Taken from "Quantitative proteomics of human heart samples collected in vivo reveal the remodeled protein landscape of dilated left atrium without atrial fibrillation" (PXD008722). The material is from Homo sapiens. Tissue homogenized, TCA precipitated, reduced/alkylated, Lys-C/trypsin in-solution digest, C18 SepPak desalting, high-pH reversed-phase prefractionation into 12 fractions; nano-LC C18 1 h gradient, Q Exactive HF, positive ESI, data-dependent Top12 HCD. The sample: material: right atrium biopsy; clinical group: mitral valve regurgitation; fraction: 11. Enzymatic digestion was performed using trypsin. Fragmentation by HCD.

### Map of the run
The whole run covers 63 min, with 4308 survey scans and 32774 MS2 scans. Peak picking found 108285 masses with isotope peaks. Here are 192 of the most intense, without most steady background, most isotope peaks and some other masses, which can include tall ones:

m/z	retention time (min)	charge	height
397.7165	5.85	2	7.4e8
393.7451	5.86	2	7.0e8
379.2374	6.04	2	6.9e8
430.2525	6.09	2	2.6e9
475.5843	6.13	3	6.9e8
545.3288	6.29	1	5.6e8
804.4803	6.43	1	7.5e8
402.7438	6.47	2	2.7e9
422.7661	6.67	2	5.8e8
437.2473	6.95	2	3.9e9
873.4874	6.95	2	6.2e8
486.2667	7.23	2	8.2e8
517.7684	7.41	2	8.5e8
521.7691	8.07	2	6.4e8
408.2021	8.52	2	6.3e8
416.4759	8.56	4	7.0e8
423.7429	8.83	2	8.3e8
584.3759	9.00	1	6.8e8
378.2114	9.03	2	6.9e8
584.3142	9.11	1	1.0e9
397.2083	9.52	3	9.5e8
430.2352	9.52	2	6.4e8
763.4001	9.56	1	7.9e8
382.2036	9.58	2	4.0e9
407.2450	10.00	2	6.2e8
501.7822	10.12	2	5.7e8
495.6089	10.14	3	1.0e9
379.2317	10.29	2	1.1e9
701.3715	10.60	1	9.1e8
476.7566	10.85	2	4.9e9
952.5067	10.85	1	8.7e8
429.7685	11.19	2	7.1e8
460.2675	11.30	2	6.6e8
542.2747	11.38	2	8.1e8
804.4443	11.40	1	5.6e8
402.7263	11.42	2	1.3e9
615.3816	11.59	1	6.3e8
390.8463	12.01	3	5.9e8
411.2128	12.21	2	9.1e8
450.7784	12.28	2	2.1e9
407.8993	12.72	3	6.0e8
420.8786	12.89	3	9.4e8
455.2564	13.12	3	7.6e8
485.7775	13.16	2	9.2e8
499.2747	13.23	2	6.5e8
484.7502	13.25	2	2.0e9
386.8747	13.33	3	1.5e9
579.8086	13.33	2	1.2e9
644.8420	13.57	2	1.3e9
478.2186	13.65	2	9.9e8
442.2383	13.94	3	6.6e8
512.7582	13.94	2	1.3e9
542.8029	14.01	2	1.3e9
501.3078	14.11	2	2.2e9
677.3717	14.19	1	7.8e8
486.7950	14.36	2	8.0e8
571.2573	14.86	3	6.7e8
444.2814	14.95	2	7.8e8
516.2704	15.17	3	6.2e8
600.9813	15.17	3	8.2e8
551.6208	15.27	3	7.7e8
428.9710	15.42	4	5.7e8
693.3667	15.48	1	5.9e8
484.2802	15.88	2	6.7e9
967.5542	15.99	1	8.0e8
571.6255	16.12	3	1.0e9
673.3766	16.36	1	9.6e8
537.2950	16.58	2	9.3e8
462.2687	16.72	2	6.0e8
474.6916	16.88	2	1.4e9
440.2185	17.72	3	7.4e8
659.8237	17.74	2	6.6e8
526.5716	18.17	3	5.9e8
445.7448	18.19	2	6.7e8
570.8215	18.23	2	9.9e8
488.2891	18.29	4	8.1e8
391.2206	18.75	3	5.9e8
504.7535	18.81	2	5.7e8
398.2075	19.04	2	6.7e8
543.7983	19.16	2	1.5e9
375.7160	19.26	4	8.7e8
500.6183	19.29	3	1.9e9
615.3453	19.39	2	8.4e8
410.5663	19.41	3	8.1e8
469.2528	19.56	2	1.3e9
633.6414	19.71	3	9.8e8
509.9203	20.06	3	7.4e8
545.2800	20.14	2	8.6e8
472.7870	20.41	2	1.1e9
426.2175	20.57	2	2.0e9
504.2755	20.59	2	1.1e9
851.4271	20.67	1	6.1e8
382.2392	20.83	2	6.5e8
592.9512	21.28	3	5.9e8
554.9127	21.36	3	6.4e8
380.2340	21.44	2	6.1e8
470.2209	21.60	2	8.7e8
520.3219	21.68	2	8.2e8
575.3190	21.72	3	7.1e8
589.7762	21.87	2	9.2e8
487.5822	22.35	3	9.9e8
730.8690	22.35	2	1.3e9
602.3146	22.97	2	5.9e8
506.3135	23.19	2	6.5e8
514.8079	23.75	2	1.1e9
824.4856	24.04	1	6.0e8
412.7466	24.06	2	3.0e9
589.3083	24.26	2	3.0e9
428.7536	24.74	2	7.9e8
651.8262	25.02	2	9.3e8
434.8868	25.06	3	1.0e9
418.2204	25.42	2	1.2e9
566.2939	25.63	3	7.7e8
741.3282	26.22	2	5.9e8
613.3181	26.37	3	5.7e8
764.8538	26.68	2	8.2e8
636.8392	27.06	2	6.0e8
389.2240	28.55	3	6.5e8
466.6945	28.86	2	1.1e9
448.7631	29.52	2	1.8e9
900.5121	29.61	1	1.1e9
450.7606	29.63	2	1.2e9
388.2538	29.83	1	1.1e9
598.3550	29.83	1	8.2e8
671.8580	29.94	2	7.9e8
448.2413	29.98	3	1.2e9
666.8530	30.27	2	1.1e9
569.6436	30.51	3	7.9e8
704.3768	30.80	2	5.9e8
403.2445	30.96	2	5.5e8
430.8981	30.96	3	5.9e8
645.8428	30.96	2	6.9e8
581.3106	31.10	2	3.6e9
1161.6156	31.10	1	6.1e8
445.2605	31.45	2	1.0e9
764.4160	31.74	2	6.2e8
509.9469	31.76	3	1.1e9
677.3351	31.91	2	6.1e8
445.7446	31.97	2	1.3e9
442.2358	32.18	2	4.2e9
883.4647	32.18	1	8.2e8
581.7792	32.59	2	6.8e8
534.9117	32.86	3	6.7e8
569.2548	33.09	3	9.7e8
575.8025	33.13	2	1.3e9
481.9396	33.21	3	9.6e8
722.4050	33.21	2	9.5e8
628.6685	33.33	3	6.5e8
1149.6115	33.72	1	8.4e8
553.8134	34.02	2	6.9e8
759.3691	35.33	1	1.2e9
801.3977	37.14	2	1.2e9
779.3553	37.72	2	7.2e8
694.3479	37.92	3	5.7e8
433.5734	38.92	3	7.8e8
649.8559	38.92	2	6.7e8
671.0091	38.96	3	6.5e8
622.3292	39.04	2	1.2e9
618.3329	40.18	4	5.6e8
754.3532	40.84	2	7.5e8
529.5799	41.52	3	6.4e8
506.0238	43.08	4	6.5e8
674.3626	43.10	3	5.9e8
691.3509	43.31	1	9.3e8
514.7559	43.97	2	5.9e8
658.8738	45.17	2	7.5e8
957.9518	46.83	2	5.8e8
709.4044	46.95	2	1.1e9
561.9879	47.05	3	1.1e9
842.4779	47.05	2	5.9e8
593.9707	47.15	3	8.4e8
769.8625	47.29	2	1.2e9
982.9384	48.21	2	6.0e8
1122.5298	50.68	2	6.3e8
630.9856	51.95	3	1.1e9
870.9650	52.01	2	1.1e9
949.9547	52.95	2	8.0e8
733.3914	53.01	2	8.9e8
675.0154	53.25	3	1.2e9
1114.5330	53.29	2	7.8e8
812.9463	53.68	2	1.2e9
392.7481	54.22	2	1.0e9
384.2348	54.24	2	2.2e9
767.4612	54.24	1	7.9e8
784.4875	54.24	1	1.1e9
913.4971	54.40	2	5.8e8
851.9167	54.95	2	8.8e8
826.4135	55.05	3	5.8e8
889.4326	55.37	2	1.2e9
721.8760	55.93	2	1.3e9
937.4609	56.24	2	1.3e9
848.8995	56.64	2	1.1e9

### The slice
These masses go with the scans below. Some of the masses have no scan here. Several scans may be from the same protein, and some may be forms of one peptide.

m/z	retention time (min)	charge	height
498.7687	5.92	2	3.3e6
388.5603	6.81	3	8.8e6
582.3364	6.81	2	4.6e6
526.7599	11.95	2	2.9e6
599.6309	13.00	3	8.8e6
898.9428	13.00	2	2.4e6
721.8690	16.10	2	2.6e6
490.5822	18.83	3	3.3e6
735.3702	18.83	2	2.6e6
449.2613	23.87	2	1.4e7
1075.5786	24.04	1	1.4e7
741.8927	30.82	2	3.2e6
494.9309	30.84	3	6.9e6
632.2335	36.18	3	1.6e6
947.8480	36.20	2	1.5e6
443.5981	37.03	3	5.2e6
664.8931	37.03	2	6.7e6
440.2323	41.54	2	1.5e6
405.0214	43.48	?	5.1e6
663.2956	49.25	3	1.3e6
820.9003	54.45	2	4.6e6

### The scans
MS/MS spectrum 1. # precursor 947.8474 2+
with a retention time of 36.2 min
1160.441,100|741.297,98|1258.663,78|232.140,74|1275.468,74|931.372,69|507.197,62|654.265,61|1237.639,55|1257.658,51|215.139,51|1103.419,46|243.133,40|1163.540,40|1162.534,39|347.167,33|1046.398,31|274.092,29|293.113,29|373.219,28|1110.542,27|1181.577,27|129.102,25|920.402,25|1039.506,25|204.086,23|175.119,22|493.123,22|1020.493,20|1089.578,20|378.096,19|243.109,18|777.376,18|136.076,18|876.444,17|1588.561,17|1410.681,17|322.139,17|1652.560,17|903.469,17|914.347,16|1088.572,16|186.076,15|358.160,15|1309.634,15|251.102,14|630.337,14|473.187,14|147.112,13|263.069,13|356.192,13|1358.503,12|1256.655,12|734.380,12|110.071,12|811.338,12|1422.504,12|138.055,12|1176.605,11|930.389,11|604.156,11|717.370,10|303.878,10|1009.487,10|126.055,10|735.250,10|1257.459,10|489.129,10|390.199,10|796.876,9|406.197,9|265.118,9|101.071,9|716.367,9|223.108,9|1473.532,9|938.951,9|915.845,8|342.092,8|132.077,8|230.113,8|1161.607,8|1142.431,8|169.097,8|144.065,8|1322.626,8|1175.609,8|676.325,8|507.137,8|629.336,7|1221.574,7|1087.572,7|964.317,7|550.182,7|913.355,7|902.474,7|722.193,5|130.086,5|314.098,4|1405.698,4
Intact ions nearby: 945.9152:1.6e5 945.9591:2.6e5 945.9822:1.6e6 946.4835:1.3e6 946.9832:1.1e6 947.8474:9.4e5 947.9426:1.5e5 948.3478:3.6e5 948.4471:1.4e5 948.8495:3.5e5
Best match: IEDDM[Oxidation]DGGDW[Trp->Kynurenin]SFC[Carbamidomethyl]DGR
Match confidence: very likely
Source protein: Integrin alpha-6 (ITGA6, P23229)
Peak labels: {"175.119": "y1", "215.139": "a2", "232.140": "y2", "243.133": "b2", "263.069": "internal-DM[Oxidation]", "347.167": "y3", "358.160": "b3", "378.096": "internal-DDM[Oxidation]", "473.187": "b4", "493.123": "internal-DDM[Oxidation]D", "507.137": "internal-EDDM[Oxidation]", "507.197": "y4", "654.265": "y5", "735.250": "b6", "741.297": "y6", "913.355": "y7-H2O", "914.347": "y7-NH3", "915.845": "precursor-CH4SO^2", "931.372": "y7", "964.317": "b9", "1046.398": "y8", "1103.419": "y9", "1142.431": "y10-H2O", "1160.441": "y10", "1257.459": "y11-H2O", "1275.468": "y11", "1358.503": "y12-CH4SO", "1422.504": "y12", "1473.532": "y13-CH4SO", "1588.561": "y14-CH4SO", "1652.560": "y14"}

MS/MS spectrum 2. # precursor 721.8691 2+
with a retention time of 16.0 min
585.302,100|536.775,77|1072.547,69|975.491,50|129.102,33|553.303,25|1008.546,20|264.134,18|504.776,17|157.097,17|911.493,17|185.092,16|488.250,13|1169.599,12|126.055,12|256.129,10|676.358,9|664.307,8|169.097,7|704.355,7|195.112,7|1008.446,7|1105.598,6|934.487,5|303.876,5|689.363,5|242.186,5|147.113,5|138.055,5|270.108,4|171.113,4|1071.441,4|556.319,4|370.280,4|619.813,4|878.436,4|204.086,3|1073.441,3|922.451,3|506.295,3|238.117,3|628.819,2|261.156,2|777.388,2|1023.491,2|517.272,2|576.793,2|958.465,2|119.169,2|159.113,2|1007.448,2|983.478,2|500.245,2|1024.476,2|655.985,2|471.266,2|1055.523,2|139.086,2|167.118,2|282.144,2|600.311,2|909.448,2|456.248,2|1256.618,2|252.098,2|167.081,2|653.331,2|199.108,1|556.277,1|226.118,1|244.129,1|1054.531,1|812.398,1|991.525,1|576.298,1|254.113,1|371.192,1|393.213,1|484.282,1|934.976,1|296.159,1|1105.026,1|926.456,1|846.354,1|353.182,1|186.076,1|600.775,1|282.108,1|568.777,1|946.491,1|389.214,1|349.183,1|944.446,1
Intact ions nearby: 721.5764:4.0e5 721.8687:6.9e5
Best match: VSSPPPTIM[Oxidation]QQNK
Match confidence: near certain
Source protein: Tensin-1 (TNS1, Q9HBL0)
Peak labels: {"129.102": "y1-H2O", "147.113": "y1", "157.097": "internal-SP-CO", "159.113": "a2", "167.081": "internal-SP-H2O", "167.118": "internal-PP-CO", "169.097": "b2-H2O", "171.113": "internal-PT-CO", "185.092": "internal-SP", "195.112": "internal-PP", "199.108": "internal-PT", "244.129": "y2-NH3", "256.129": "b3-H2O", "261.156": "y2", "264.134": "internal-SPP-H2O", "282.144": "internal-SPP", "296.159": "internal-PPT", "353.182": "b4-H2O", "371.192": "b4", "389.214": "y3", "393.213": "internal-PPPT", "456.248": "y8-CH4SO^2", "488.250": "y8^2", "500.245": "y4-NH3", "504.776": "y9-CH4SO^2", "506.295": "internal-PPPTI", "517.272": "y4", "536.775": "y9^2", "553.303": "y10-CH4SO^2", "556.277": "internal-PPTIM[Oxidation]", "576.298": "y10-H2O^2", "576.793": "y10-NH3^2", "585.302": "y10^2", "600.311": "y5-CH4SO", "619.813": "y11-H2O^2", "628.819": "y11^2", "653.331": "internal-PPPTIM[Oxidation]", "664.307": "y5", "777.388": "y6", "878.436": "y7", "911.493": "y8-CH4SO", "926.456": "b9", "958.465": "y8-NH3", "975.491": "y8", "1008.546": "y9-CH4SO", "1054.531": "b10", "1055.523": "y9-NH3", "1072.547": "y9", "1105.598": "y10-CH4SO", "1169.599": "y10", "1256.618": "y11"}

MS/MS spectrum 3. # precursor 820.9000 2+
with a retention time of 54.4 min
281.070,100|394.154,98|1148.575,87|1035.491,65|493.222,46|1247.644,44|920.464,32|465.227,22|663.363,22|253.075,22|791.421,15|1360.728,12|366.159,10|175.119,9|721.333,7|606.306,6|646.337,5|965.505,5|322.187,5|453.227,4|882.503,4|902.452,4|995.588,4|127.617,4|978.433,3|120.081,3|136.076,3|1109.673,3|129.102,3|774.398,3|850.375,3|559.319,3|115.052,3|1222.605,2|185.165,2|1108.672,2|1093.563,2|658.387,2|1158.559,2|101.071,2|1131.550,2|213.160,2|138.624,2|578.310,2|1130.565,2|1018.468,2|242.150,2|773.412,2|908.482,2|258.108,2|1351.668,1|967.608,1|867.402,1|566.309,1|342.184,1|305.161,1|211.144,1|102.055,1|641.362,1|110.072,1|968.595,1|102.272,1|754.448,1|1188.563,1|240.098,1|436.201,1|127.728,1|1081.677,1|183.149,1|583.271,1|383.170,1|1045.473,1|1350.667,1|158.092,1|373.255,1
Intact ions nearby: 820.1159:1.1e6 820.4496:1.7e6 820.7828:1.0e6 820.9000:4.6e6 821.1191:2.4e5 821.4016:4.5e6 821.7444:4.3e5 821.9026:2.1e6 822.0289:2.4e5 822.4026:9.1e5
Best match: C[Pyro-carbamidomethyl]HLVIDEQPLMFR
Match confidence: likely
Source protein: LIM and senescent cell antigen-like-containing domain protein 2 (LIMS2, Q7Z4I7), if the peptide is right
Peak labels: {"101.071": "imm. Q", "102.055": "imm. E", "110.072": "imm. H", "120.081": "imm. F", "158.092": "y1-NH3", "175.119": "y1", "183.149": "internal-PL-CO", "185.165": "internal-LV-CO", "211.144": "internal-PL", "213.160": "internal-LV", "240.098": "internal-EQ-H2O", "253.075": "a2", "258.108": "internal-EQ", "281.070": "b2", "305.161": "y2-NH3", "322.187": "y2", "342.184": "internal-PLM", "366.159": "a3", "394.154": "b3", "436.201": "y3-NH3", "453.227": "y3", "465.227": "a4", "493.222": "b4", "566.309": "y4", "578.310": "a5", "606.306": "b5", "646.337": "y5-NH3", "663.363": "y5", "721.333": "b6", "774.398": "y6-NH3", "791.421": "y6", "850.375": "b7", "902.452": "y7-H2O", "920.464": "y7", "978.433": "b8", "1018.468": "y8-NH3", "1035.491": "y8", "1130.565": "y9-H2O", "1131.550": "y9-NH3", "1148.575": "y9", "1188.563": "b10", "1247.644": "y10", "1360.728": "y11"}

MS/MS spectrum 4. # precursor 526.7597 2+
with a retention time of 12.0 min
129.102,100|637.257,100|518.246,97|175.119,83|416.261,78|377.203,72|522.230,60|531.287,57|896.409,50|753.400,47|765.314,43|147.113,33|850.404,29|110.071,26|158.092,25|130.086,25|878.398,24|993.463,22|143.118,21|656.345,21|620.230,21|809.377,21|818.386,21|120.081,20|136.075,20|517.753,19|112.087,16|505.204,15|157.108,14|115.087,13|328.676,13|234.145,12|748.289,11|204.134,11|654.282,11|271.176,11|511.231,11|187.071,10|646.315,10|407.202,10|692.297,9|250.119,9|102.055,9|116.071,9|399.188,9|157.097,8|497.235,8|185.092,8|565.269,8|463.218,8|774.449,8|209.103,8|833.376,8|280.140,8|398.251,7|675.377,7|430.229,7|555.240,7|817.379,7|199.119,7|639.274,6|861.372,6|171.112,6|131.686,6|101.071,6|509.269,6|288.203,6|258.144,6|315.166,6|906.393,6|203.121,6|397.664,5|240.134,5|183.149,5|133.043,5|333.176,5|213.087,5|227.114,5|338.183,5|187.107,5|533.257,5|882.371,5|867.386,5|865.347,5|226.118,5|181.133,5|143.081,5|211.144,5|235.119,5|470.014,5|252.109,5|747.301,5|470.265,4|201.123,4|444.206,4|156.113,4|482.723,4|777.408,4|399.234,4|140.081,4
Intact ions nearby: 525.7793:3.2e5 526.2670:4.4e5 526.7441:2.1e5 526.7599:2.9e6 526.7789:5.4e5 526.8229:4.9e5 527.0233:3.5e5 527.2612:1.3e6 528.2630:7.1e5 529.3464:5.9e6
Best match: RSYDDQLR
Match confidence: near certain
Source protein: DnaJ homolog subfamily C member 4 (DNAJC4, Q9NNZ3)
Peak labels: {"101.071": "imm. Q", "112.087": "imm. R-NH3", "136.075": "imm. Y", "157.108": "y1-H2O", "158.092": "y1-NH3", "175.119": "y1", "227.114": "b2-NH3", "271.176": "y2-NH3", "288.203": "y2", "398.251": "y3-H2O", "399.234": "y3-NH3", "407.202": "b3", "416.261": "y3", "505.204": "b4-NH3", "517.753": "precursor-H2O^2", "518.246": "precursor-NH3^2", "522.230": "b4", "531.287": "y4", "620.230": "b5-NH3", "637.257": "b5", "646.315": "y5", "747.301": "b6-H2O", "748.289": "b6-NH3", "765.314": "b6", "809.377": "y6", "850.404": "a7", "861.372": "b7-NH3", "878.398": "b7", "896.409": "y7"}

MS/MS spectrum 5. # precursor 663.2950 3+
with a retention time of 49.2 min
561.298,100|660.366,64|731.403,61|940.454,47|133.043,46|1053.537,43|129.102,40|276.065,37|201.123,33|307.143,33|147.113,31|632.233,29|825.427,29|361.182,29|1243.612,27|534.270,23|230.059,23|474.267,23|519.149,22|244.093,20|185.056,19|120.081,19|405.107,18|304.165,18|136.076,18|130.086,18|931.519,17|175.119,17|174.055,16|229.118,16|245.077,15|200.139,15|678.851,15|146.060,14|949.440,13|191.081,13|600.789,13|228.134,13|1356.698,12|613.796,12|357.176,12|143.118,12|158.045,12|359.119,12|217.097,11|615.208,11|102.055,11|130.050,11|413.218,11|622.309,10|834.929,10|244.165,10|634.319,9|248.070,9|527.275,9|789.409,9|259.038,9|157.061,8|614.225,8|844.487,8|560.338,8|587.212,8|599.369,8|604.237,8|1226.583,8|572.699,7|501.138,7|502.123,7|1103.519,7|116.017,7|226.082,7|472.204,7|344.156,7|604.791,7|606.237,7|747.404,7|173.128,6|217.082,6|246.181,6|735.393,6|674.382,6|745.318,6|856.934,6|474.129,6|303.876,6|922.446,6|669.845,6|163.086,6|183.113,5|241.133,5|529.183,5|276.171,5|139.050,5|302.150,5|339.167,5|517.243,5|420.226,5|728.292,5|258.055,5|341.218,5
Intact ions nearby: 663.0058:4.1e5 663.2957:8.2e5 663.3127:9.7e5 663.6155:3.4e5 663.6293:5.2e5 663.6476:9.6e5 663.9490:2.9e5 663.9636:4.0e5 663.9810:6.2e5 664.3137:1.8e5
Best match: none found

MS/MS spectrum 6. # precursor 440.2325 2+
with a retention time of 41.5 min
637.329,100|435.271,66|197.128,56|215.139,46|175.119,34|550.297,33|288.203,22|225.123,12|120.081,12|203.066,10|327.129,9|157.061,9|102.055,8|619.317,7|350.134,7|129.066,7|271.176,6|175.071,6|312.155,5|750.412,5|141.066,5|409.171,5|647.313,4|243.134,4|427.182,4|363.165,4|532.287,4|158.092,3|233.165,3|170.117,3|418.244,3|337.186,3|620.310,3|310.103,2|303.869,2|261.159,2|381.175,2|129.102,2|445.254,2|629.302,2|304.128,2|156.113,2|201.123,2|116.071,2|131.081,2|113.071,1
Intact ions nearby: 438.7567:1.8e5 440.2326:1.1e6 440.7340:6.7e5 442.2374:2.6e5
Best match: ELSDFLR
Match confidence: very likely
Source protein: eIF5-mimic protein 1 (BZW2, Q9Y6E2) (or a close relative)
Peak labels: {"102.055": "a1", "120.081": "imm. F", "158.092": "y1-NH3", "175.071": "internal-SD-CO", "175.119": "y1", "201.123": "internal-LS", "203.066": "internal-SD", "215.139": "a2", "225.123": "b2-H2O", "233.165": "internal-FL-CO", "243.134": "b2", "261.159": "internal-FL", "271.176": "y2-NH3", "288.203": "y2", "312.155": "b3-H2O", "350.134": "internal-SDF", "418.244": "y3-NH3", "427.182": "b4-H2O", "435.271": "y3", "532.287": "y4-H2O", "550.297": "y4", "619.317": "y5-H2O", "637.329": "y5", "750.412": "y6"}

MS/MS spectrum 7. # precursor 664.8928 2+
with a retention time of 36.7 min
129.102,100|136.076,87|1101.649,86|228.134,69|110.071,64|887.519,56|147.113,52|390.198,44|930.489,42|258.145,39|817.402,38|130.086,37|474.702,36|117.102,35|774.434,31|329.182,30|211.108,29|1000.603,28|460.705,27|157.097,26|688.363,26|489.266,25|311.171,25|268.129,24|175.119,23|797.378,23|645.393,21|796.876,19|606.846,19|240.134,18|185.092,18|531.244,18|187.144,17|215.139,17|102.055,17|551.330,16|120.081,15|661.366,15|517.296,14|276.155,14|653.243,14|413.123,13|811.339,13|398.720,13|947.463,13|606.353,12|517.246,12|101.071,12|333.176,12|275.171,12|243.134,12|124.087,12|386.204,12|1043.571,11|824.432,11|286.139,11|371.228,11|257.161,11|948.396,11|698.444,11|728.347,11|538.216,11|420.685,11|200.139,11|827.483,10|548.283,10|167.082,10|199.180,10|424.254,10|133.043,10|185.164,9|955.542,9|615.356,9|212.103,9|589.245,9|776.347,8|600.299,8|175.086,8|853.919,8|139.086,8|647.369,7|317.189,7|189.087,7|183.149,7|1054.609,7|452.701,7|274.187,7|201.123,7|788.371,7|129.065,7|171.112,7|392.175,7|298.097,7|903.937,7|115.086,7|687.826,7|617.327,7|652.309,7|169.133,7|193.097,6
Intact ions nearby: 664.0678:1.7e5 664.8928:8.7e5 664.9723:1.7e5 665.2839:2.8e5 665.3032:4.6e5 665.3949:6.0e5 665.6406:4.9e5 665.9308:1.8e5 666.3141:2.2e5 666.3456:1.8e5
Best match: VQTILEKLEQK
Match confidence: near certain
Source protein: BAG family molecular chaperone regulator 3 (BAG3, O95817)
Peak labels: {"101.071": "imm. Q", "102.055": "imm. E", "129.102": "y1-H2O", "130.086": "y1-NH3", "147.113": "y1", "200.139": "a2", "211.108": "b2-NH3", "228.134": "b2", "257.161": "y2-H2O", "258.145": "y2-NH3", "275.171": "y2", "311.171": "b3-H2O", "329.182": "b3", "371.228": "internal-LEK", "386.204": "y3-H2O", "424.254": "b4-H2O", "517.296": "y4", "551.330": "y9^2", "606.353": "y10-H2O^2", "606.846": "y10-NH3^2", "615.356": "y10^2", "645.393": "y5", "774.434": "y6", "887.519": "y7", "1000.603": "y8", "1054.609": "b9", "1101.649": "y9"}

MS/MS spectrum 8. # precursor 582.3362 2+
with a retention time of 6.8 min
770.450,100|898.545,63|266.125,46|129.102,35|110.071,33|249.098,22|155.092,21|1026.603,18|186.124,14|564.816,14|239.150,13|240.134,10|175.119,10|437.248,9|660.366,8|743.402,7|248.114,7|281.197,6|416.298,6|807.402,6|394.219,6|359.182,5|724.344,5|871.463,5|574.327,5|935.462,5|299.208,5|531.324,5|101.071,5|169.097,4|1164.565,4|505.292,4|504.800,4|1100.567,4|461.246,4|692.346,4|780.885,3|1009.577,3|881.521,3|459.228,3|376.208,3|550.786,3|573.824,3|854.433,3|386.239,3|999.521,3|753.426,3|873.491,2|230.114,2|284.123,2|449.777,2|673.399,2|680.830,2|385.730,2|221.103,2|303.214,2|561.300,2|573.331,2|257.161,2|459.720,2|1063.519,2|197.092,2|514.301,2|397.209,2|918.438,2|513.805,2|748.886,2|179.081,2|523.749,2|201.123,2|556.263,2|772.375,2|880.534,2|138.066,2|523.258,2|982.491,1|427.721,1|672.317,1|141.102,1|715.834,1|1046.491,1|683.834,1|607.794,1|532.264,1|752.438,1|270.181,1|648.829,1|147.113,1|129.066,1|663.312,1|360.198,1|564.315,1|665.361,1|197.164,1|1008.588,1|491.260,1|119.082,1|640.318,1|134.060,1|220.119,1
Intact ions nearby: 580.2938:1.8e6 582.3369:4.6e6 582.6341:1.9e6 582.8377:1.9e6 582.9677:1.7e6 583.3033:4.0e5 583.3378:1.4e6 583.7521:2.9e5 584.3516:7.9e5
Best match: HQKPVLTGQR
Match confidence: near certain
Source protein: eIF5-mimic protein 1 (BZW2, Q9Y6E2)
Peak labels: {"101.071": "imm. Q", "110.071": "imm. H", "175.119": "y1", "248.114": "b2-H2O", "249.098": "b2-NH3", "257.161": "internal-QK", "266.125": "b2", "360.198": "y3", "376.208": "b3-H2O", "385.730": "y7^2", "394.219": "b3", "449.777": "y8^2", "461.246": "y4", "504.800": "y9-H2O^2", "505.292": "y9-NH3^2", "513.805": "y9^2", "573.331": "precursor-H2O^2", "573.824": "precursor-NH3^2", "574.327": "y5", "673.399": "y6", "752.438": "y7-H2O", "753.426": "y7-NH3", "770.450": "y7", "880.534": "y8-H2O", "881.521": "y8-NH3", "898.545": "y8", "1008.588": "y9-H2O", "1009.577": "y9-NH3", "1026.603": "y9"}

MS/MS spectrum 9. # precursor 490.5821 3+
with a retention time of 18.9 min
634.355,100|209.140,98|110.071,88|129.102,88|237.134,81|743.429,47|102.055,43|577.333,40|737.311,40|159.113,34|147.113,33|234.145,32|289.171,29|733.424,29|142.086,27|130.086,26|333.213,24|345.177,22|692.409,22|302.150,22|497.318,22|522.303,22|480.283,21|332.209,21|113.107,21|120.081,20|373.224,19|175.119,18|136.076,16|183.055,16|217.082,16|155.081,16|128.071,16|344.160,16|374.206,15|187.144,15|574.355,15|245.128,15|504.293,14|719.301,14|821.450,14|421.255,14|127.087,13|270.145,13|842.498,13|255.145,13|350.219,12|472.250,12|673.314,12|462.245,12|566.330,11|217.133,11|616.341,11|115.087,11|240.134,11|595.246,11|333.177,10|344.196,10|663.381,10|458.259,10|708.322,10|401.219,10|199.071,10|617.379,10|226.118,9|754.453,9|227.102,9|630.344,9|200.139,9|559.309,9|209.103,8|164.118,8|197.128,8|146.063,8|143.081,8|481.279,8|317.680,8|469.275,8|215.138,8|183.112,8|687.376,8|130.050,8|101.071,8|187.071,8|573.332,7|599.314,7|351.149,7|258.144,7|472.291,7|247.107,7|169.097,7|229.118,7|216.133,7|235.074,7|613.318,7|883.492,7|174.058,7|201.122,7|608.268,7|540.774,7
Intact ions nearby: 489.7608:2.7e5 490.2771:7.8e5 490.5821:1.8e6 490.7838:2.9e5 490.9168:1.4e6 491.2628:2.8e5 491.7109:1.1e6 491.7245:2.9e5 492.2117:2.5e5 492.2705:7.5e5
Best match: AKM[Oxidation]SSSEVGPFVSK
Match confidence: near certain
Source protein: Methylglutaconyl-CoA hydratase, mitochondrial (AUH, Q13825)
Peak labels: {"102.055": "imm. E", "120.081": "imm. F", "129.102": "y1-H2O", "130.086": "y1-NH3", "147.113": "y1", "183.112": "b2-NH3", "200.139": "b2", "216.133": "y2-H2O", "234.145": "y2", "289.171": "y5^2", "302.150": "internal-GPF", "317.680": "y6^2", "333.213": "y3", "344.196": "internal-PFV", "401.219": "internal-VGPF", "480.283": "y4", "577.333": "y5", "608.268": "b6", "616.341": "y6-H2O", "634.355": "y6", "673.314": "b7-CH4SO", "719.301": "b7-H2O", "733.424": "y7", "737.311": "b7"}

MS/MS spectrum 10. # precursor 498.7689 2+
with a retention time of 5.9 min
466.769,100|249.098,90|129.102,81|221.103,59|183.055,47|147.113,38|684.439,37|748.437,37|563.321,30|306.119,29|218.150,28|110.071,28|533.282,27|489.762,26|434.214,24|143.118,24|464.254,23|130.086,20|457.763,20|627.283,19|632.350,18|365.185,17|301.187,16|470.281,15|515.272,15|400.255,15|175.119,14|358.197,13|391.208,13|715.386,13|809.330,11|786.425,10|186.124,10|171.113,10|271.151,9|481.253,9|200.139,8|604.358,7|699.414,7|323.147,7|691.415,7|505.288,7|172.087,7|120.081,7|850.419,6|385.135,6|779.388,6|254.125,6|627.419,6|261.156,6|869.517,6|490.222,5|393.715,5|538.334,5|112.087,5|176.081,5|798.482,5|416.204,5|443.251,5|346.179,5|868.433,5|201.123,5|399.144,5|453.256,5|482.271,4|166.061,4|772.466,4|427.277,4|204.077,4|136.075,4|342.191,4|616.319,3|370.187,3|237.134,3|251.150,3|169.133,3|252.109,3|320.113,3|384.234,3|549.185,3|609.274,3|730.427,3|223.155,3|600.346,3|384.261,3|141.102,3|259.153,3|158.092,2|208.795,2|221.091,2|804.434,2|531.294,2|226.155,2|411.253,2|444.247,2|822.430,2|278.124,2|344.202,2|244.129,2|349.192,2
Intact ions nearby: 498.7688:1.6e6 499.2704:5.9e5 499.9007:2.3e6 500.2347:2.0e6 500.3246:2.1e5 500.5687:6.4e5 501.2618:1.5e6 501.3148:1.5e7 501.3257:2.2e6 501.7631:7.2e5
Best match: [Gln->pyro-Glu]-QHGKVVM[Oxidation]AK
Match confidence: near certain
Source protein: Thioredoxin, mitochondrial (TXN2, Q99757)
Peak labels: {"110.071": "imm. H", "129.102": "y1-H2O", "130.086": "y1-NH3", "147.113": "y1", "186.124": "internal-GK", "200.139": "y2-H2O", "201.123": "y2-NH3", "218.150": "y2", "221.103": "a2", "249.098": "b2", "278.124": "a3", "301.187": "y3-CH4SO", "306.119": "b3", "346.179": "internal-VVM[Oxidation]", "365.185": "y3", "384.261": "internal-GKVV", "400.255": "y4-CH4SO", "411.253": "y8-CH4SO^2", "416.204": "b4-H2O", "434.214": "b4", "443.251": "y8^2", "464.254": "y4", "466.769": "precursor-CH4SO^2", "489.762": "precursor-H2O^2", "505.288": "a5", "515.272": "b5-H2O", "533.282": "b5", "563.321": "y5", "604.358": "a6", "627.419": "y6-CH4SO", "632.350": "b6", "684.439": "y7-CH4SO", "691.415": "y6", "715.386": "b7-CH4SO", "748.437": "y7", "779.388": "b7", "786.425": "b8-CH4SO", "822.430": "a8", "850.419": "b8"}

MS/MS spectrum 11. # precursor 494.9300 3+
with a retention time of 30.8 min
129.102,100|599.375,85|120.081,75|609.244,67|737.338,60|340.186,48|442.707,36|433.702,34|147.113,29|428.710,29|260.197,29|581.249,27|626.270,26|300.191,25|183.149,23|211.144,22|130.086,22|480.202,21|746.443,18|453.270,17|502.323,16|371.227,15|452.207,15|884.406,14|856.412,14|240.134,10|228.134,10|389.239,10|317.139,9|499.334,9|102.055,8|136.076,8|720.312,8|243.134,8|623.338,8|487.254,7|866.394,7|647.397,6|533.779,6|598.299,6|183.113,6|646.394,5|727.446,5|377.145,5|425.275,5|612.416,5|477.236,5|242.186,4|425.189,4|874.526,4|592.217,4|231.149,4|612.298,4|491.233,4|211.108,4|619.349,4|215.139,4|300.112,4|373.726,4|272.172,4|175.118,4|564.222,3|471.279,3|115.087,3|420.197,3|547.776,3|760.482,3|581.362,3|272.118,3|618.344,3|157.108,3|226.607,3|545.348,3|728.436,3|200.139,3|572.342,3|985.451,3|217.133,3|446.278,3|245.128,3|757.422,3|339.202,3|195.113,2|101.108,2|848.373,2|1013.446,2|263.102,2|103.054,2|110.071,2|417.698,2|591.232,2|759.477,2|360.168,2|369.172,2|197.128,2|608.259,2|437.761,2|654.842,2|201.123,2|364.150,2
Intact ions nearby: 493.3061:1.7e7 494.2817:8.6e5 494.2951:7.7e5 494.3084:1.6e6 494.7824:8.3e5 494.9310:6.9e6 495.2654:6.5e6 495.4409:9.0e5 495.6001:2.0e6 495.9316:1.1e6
Best match: RC[Carbamidomethyl]YEKFPLELK
Match confidence: near certain
Source protein: LIM and senescent cell antigen-like-containing domain protein 2 (LIMS2, Q7Z4I7)
Peak labels: {"101.108": "imm. K", "102.055": "imm. E", "120.081": "imm. F", "129.102": "y1-H2O", "130.086": "y1-NH3", "136.076": "imm. Y", "147.113": "y1", "183.149": "internal-PL-CO", "211.144": "internal-PL", "215.139": "internal-LE-CO", "217.133": "internal-FP-CO", "242.186": "y2-H2O", "243.134": "internal-LE", "245.128": "internal-FP", "260.197": "y2", "300.112": "b2-NH3", "300.191": "y5^2", "317.139": "b2", "340.186": "internal-PLE", "360.168": "b5-H2O^2", "369.172": "b5^2", "371.227": "y3-H2O", "373.726": "y6^2", "389.239": "y3", "433.702": "b6-H2O^2", "442.707": "b6^2", "452.207": "a3", "453.270": "internal-PLEL", "480.202": "b3", "487.254": "internal-FPLE", "491.233": "b7^2", "502.323": "y4", "547.776": "b8^2", "581.249": "a4", "581.362": "y5-H2O", "591.232": "b4-H2O", "592.217": "b4-NH3", "599.375": "y5", "609.244": "b4", "612.298": "b9^2", "654.842": "y10-H2O^2", "720.312": "b5-NH3", "728.436": "y6-H2O", "737.338": "b5", "746.443": "y6", "856.412": "a6", "866.394": "b6-H2O", "884.406": "b6"}

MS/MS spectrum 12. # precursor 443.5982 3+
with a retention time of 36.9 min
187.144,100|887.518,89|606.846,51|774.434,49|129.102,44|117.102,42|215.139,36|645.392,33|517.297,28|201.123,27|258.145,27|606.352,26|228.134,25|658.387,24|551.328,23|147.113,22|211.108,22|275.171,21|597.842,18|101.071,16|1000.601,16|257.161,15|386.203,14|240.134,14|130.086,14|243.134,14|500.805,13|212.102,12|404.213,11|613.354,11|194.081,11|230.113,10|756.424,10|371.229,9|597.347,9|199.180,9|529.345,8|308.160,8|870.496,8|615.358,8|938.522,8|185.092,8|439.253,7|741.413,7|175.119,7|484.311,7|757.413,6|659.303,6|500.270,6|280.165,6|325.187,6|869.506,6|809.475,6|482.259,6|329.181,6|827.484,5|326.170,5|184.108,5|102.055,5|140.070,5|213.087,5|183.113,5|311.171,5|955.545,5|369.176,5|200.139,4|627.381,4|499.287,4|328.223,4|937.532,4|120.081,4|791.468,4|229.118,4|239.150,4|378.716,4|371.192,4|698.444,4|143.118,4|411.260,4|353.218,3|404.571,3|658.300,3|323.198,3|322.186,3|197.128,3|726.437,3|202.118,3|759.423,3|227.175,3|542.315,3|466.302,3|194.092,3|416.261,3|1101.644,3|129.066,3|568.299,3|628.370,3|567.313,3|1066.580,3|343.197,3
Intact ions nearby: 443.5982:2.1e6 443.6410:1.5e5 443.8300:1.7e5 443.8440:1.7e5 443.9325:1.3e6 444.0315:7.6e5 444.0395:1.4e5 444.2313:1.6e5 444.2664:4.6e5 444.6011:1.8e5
The same neutral mass as scan 7, at another charge and at about the same time. The peaks in common include scan 7's y4, y5, y6, y7, y8, y9, y9^2 and y10^2.
Best match: VQTILEKLEQK
Match confidence: near certain
Source protein: BAG family molecular chaperone regulator 3 (BAG3, O95817)
Peak labels: {"101.071": "imm. Q", "102.055": "imm. E", "129.102": "y1-H2O", "130.086": "y1-NH3", "147.113": "y1", "187.144": "internal-TI-CO", "197.128": "internal-TI-H2O", "199.180": "internal-IL-CO", "200.139": "a2", "202.118": "internal-QT-CO", "211.108": "b2-NH3", "212.102": "internal-QT-H2O", "215.139": "internal-TI", "227.175": "internal-IL", "228.134": "b2", "230.113": "internal-QT", "243.134": "internal-LE", "257.161": "y2-H2O", "258.145": "y2-NH3", "275.171": "y2", "311.171": "b3-H2O", "323.198": "y5^2", "325.187": "internal-QTI-H2O", "328.223": "internal-TIL", "329.181": "b3", "343.197": "internal-QTI", "353.218": "internal-LEK-H2O", "371.192": "internal-LEQ", "371.229": "internal-LEK", "378.716": "y6-H2O^2", "386.203": "y3-H2O", "404.213": "y3", "484.311": "internal-ILEK", "499.287": "y4-H2O", "500.270": "y4-NH3", "500.805": "y8^2", "517.297": "y4", "551.328": "y9^2", "606.352": "y10-H2O^2", "606.846": "y10-NH3^2", "615.358": "y10^2", "627.381": "y5-H2O", "628.370": "y5-NH3", "645.392": "y5", "756.424": "y6-H2O", "757.413": "y6-NH3", "774.434": "y6", "869.506": "y7-H2O", "870.496": "y7-NH3", "887.518": "y7", "1000.601": "y8", "1101.644": "y9"}

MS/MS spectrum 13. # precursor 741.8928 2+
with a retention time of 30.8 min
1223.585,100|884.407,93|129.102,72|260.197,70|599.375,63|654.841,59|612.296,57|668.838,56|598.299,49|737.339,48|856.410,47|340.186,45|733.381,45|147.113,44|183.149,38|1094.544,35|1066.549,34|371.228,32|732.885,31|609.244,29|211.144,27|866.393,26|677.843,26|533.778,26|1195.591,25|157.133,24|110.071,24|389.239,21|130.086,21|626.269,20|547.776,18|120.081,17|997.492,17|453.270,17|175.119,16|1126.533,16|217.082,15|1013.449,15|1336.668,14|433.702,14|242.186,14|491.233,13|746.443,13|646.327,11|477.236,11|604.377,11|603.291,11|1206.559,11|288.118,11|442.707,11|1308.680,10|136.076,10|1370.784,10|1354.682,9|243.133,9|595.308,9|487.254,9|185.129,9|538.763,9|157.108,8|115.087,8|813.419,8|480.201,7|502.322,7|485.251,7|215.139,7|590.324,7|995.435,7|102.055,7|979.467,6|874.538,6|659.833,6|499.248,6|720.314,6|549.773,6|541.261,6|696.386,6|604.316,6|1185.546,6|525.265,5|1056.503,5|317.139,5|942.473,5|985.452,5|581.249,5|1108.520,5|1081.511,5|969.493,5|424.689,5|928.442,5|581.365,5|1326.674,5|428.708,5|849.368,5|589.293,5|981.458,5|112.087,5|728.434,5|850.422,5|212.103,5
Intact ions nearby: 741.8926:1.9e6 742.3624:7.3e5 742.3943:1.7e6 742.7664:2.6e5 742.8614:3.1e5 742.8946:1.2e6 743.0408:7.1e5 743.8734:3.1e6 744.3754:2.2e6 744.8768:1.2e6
Same neutral mass as scan 11, in a different charge state and at about the same time. Shared peaks include that scan's b8^2, b9^2, y1, y2, y3, y4, y5 and y6.
Best match: RC[Carbamidomethyl]YEKFPLELK
Match confidence: near certain
Source protein: LIM and senescent cell antigen-like-containing domain protein 2 (LIMS2, Q7Z4I7)
Peak labels: {"102.055": "imm. E", "112.087": "imm. R-NH3", "120.081": "imm. F", "129.102": "y1-H2O", "130.086": "y1-NH3", "136.076": "imm. Y", "147.113": "y1", "183.149": "internal-PL-CO", "211.144": "internal-PL", "215.139": "internal-LE-CO", "242.186": "y2-H2O", "243.133": "internal-LE", "260.197": "y2", "317.139": "b2", "340.186": "internal-PLE", "371.228": "y3-H2O", "389.239": "y3", "433.702": "b6-H2O^2", "442.707": "b6^2", "453.270": "internal-PLEL", "480.201": "b3", "487.254": "internal-FPLE", "491.233": "b7^2", "502.322": "y4", "547.776": "b8^2", "581.249": "a4", "581.365": "y5-H2O", "599.375": "y5", "603.291": "b9-H2O^2", "609.244": "b4", "612.296": "b9^2", "654.841": "y10-H2O^2", "659.833": "b10-H2O^2", "668.838": "b10^2", "720.314": "b5-NH3", "728.434": "y6-H2O", "732.885": "precursor-H2O^2", "733.381": "precursor-NH3^2", "737.339": "b5", "746.443": "y6", "856.410": "a6", "866.393": "b6-H2O", "874.538": "y7", "884.407": "b6", "981.458": "b7", "1066.549": "a8", "1094.544": "b8", "1195.591": "a9", "1206.559": "b9-NH3", "1223.585": "b9", "1308.680": "a10", "1326.674": "y10", "1336.668": "b10"}

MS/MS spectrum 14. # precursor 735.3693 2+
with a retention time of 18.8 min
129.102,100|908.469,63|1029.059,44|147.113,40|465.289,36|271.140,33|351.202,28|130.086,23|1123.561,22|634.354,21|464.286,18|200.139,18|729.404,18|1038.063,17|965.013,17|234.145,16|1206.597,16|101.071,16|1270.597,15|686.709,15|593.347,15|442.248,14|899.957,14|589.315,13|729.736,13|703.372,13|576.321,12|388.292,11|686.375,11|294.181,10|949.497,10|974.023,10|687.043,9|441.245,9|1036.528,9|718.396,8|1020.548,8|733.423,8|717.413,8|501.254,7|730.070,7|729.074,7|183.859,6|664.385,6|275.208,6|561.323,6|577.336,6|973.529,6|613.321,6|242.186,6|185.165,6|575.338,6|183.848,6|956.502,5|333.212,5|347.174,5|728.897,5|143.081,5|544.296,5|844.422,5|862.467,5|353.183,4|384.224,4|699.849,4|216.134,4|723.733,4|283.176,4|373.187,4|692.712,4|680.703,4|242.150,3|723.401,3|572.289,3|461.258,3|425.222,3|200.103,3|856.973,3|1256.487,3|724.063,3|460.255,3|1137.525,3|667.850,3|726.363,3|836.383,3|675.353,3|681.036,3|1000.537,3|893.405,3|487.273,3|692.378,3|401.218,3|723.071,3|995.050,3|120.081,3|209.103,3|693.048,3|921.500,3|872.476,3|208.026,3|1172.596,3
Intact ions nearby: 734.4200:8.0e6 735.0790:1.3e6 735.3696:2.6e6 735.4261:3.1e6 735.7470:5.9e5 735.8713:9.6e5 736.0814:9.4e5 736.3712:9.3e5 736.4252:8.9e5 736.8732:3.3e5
Same neutral mass as scan 9, in a different charge state and at about the same time. The peaks in common include scan 9's b2, y1, y2, y3, y5, y6 and y7.
Best match: AKM[Oxidation]SSSEVGPFVSK
Match confidence: near certain
Source protein: Methylglutaconyl-CoA hydratase, mitochondrial (AUH, Q13825)
Peak labels: {"120.081": "imm. F", "129.102": "y1-H2O", "130.086": "y1-NH3", "147.113": "y1", "200.139": "b2", "216.134": "y2-H2O", "234.145": "y2", "283.176": "b3-CH4SO", "333.212": "y3", "347.174": "b3", "401.218": "internal-VGPF", "577.336": "y5", "634.354": "y6", "667.850": "y13-CH4SO^2", "699.849": "y13^2", "703.372": "precursor-CH4SO^2", "726.363": "precursor-H2O^2", "733.423": "y7", "836.383": "b8", "862.467": "y8", "893.405": "b9", "949.497": "y9", "1036.528": "y10", "1123.561": "y11", "1137.525": "b11", "1172.596": "b12-CH4SO", "1206.597": "y12-CH4SO", "1270.597": "y12"}

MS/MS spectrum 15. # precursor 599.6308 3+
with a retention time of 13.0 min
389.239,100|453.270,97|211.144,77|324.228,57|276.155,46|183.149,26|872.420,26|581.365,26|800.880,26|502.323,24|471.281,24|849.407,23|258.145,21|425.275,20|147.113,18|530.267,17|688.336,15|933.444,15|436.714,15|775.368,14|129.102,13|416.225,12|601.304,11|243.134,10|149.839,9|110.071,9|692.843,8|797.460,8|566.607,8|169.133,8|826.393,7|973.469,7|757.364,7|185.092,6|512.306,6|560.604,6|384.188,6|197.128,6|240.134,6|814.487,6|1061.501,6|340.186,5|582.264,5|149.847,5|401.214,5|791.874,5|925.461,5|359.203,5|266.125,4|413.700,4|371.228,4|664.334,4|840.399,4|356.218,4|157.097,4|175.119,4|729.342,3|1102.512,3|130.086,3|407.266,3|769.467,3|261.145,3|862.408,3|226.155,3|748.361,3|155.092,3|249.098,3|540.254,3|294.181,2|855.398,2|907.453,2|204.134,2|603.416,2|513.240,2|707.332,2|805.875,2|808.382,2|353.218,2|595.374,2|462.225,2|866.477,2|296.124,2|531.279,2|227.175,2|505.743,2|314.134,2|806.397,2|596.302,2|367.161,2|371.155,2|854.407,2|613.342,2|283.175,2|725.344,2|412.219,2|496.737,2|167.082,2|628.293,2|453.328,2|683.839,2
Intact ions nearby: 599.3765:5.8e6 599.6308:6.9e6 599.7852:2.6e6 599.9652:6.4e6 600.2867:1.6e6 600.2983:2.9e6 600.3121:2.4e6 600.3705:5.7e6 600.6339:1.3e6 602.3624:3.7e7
Best match: VPSEGPKETPSSANGPSR
Match confidence: near certain
Source protein: BAG family molecular chaperone regulator 3 (BAG3, O95817)
Peak labels: {"169.133": "a2", "175.119": "y1", "197.128": "b2", "283.175": "internal-GPK", "296.124": "internal-PSE-H2O", "314.134": "internal-PSE", "359.203": "y3", "371.155": "internal-PSEG", "412.219": "internal-EGPK", "416.225": "y4", "436.714": "y9^2", "513.240": "y5-NH3", "530.267": "y5", "566.607": "y17^3", "596.302": "internal-PSEGPK", "601.304": "y6", "664.334": "y13^2", "683.839": "y14-H2O^2", "688.336": "y7", "692.843": "y14^2", "748.361": "y15-H2O^2", "757.364": "y15^2", "775.368": "y8", "791.874": "y16-H2O^2", "800.880": "y16^2", "806.397": "b8-H2O", "840.399": "y17-H2O^2", "849.407": "y17^2", "854.407": "y9-H2O", "855.398": "y9-NH3", "872.420": "y9", "907.453": "b9-H2O", "925.461": "b9", "973.469": "y10", "1102.512": "y11"}

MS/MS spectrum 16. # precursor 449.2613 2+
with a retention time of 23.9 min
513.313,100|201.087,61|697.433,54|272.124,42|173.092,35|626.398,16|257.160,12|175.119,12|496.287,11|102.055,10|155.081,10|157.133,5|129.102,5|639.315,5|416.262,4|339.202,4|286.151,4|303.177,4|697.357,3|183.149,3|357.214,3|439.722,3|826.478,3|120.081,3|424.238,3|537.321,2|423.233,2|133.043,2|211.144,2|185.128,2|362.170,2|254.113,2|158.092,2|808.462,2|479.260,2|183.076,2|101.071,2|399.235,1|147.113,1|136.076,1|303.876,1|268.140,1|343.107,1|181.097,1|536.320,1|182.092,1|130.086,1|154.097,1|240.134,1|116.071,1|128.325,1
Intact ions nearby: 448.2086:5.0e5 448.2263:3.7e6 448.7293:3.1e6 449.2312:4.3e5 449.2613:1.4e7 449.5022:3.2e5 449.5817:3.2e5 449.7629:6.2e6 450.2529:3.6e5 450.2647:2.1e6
Best match: AEALPLQR
Match confidence: near certain
Source protein: Integrin alpha-6 (ITGA6, P23229)
Peak labels: {"101.071": "imm. Q", "102.055": "imm. E", "157.133": "internal-AL-CO", "158.092": "y1-NH3", "173.092": "a2", "175.119": "y1", "183.076": "b2-H2O", "183.149": "internal-LP-CO", "185.128": "internal-AL", "201.087": "b2", "211.144": "internal-LP", "254.113": "b3-H2O", "257.160": "y4^2", "272.124": "b3", "286.151": "y2-NH3", "303.177": "y2", "339.202": "internal-PLQ", "399.235": "y3-NH3", "416.262": "y3", "496.287": "y4-NH3", "513.313": "y4", "626.398": "y5", "697.433": "y6", "808.462": "y7-H2O", "826.478": "y7"}

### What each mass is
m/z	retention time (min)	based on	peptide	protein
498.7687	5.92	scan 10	[Gln->pyro-Glu]-QHGKVVM[Oxidation]AK	TXN2
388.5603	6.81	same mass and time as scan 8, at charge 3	HQKPVLTGQR	BZW2
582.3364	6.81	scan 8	HQKPVLTGQR	BZW2
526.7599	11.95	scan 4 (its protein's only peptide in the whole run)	RSYDDQLR	DNAJC4 (rests on one peptide)
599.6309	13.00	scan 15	VPSEGPKETPSSANGPSR	BAG3
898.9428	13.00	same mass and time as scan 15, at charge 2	VPSEGPKETPSSANGPSR	BAG3
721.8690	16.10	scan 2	VSSPPPTIM[Oxidation]QQNK	TNS1
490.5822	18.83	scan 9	AKM[Oxidation]SSSEVGPFVSK	AUH
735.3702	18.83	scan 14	AKM[Oxidation]SSSEVGPFVSK	AUH
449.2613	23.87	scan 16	AEALPLQR	ITGA6
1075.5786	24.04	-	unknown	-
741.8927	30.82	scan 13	RC[Carbamidomethyl]YEKFPLELK	LIMS2
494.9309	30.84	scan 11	RC[Carbamidomethyl]YEKFPLELK	LIMS2
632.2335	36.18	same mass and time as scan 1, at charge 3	IEDDM[Oxidation]DGGDW[Trp->Kynurenin]SFC[Carbamidomethyl]DGR	ITGA6
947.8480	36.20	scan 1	IEDDM[Oxidation]DGGDW[Trp->Kynurenin]SFC[Carbamidomethyl]DGR	ITGA6
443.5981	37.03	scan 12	VQTILEKLEQK	BAG3
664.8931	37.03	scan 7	VQTILEKLEQK	BAG3
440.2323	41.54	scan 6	ELSDFLR	BZW2 (or a close relative)
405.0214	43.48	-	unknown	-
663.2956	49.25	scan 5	unknown	-
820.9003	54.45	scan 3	C[Pyro-carbamidomethyl]HLVIDEQPLMFR (uncertain)	LIMS2, if the peptide is right

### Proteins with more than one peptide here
- Scans 1 and 16: 2 peptides of Integrin alpha-6 (ITGA6, P23229). These scans cover residues 69-76 and 163-178 of its 1130 residues.
- Scans 6 and 8: 2 peptides of eIF5-mimic protein 1 (BZW2, Q9Y6E2). These scans cover residues 4-13 and 241-247 of its 419 residues. 1 of the peptides could also come from a close relative.
- Scans 7, 12 and 15: 2 peptides of BAG family molecular chaperone regulator 3 (BAG3, O95817). These scans cover residues 54-71 and 487-497 of its 575 residues.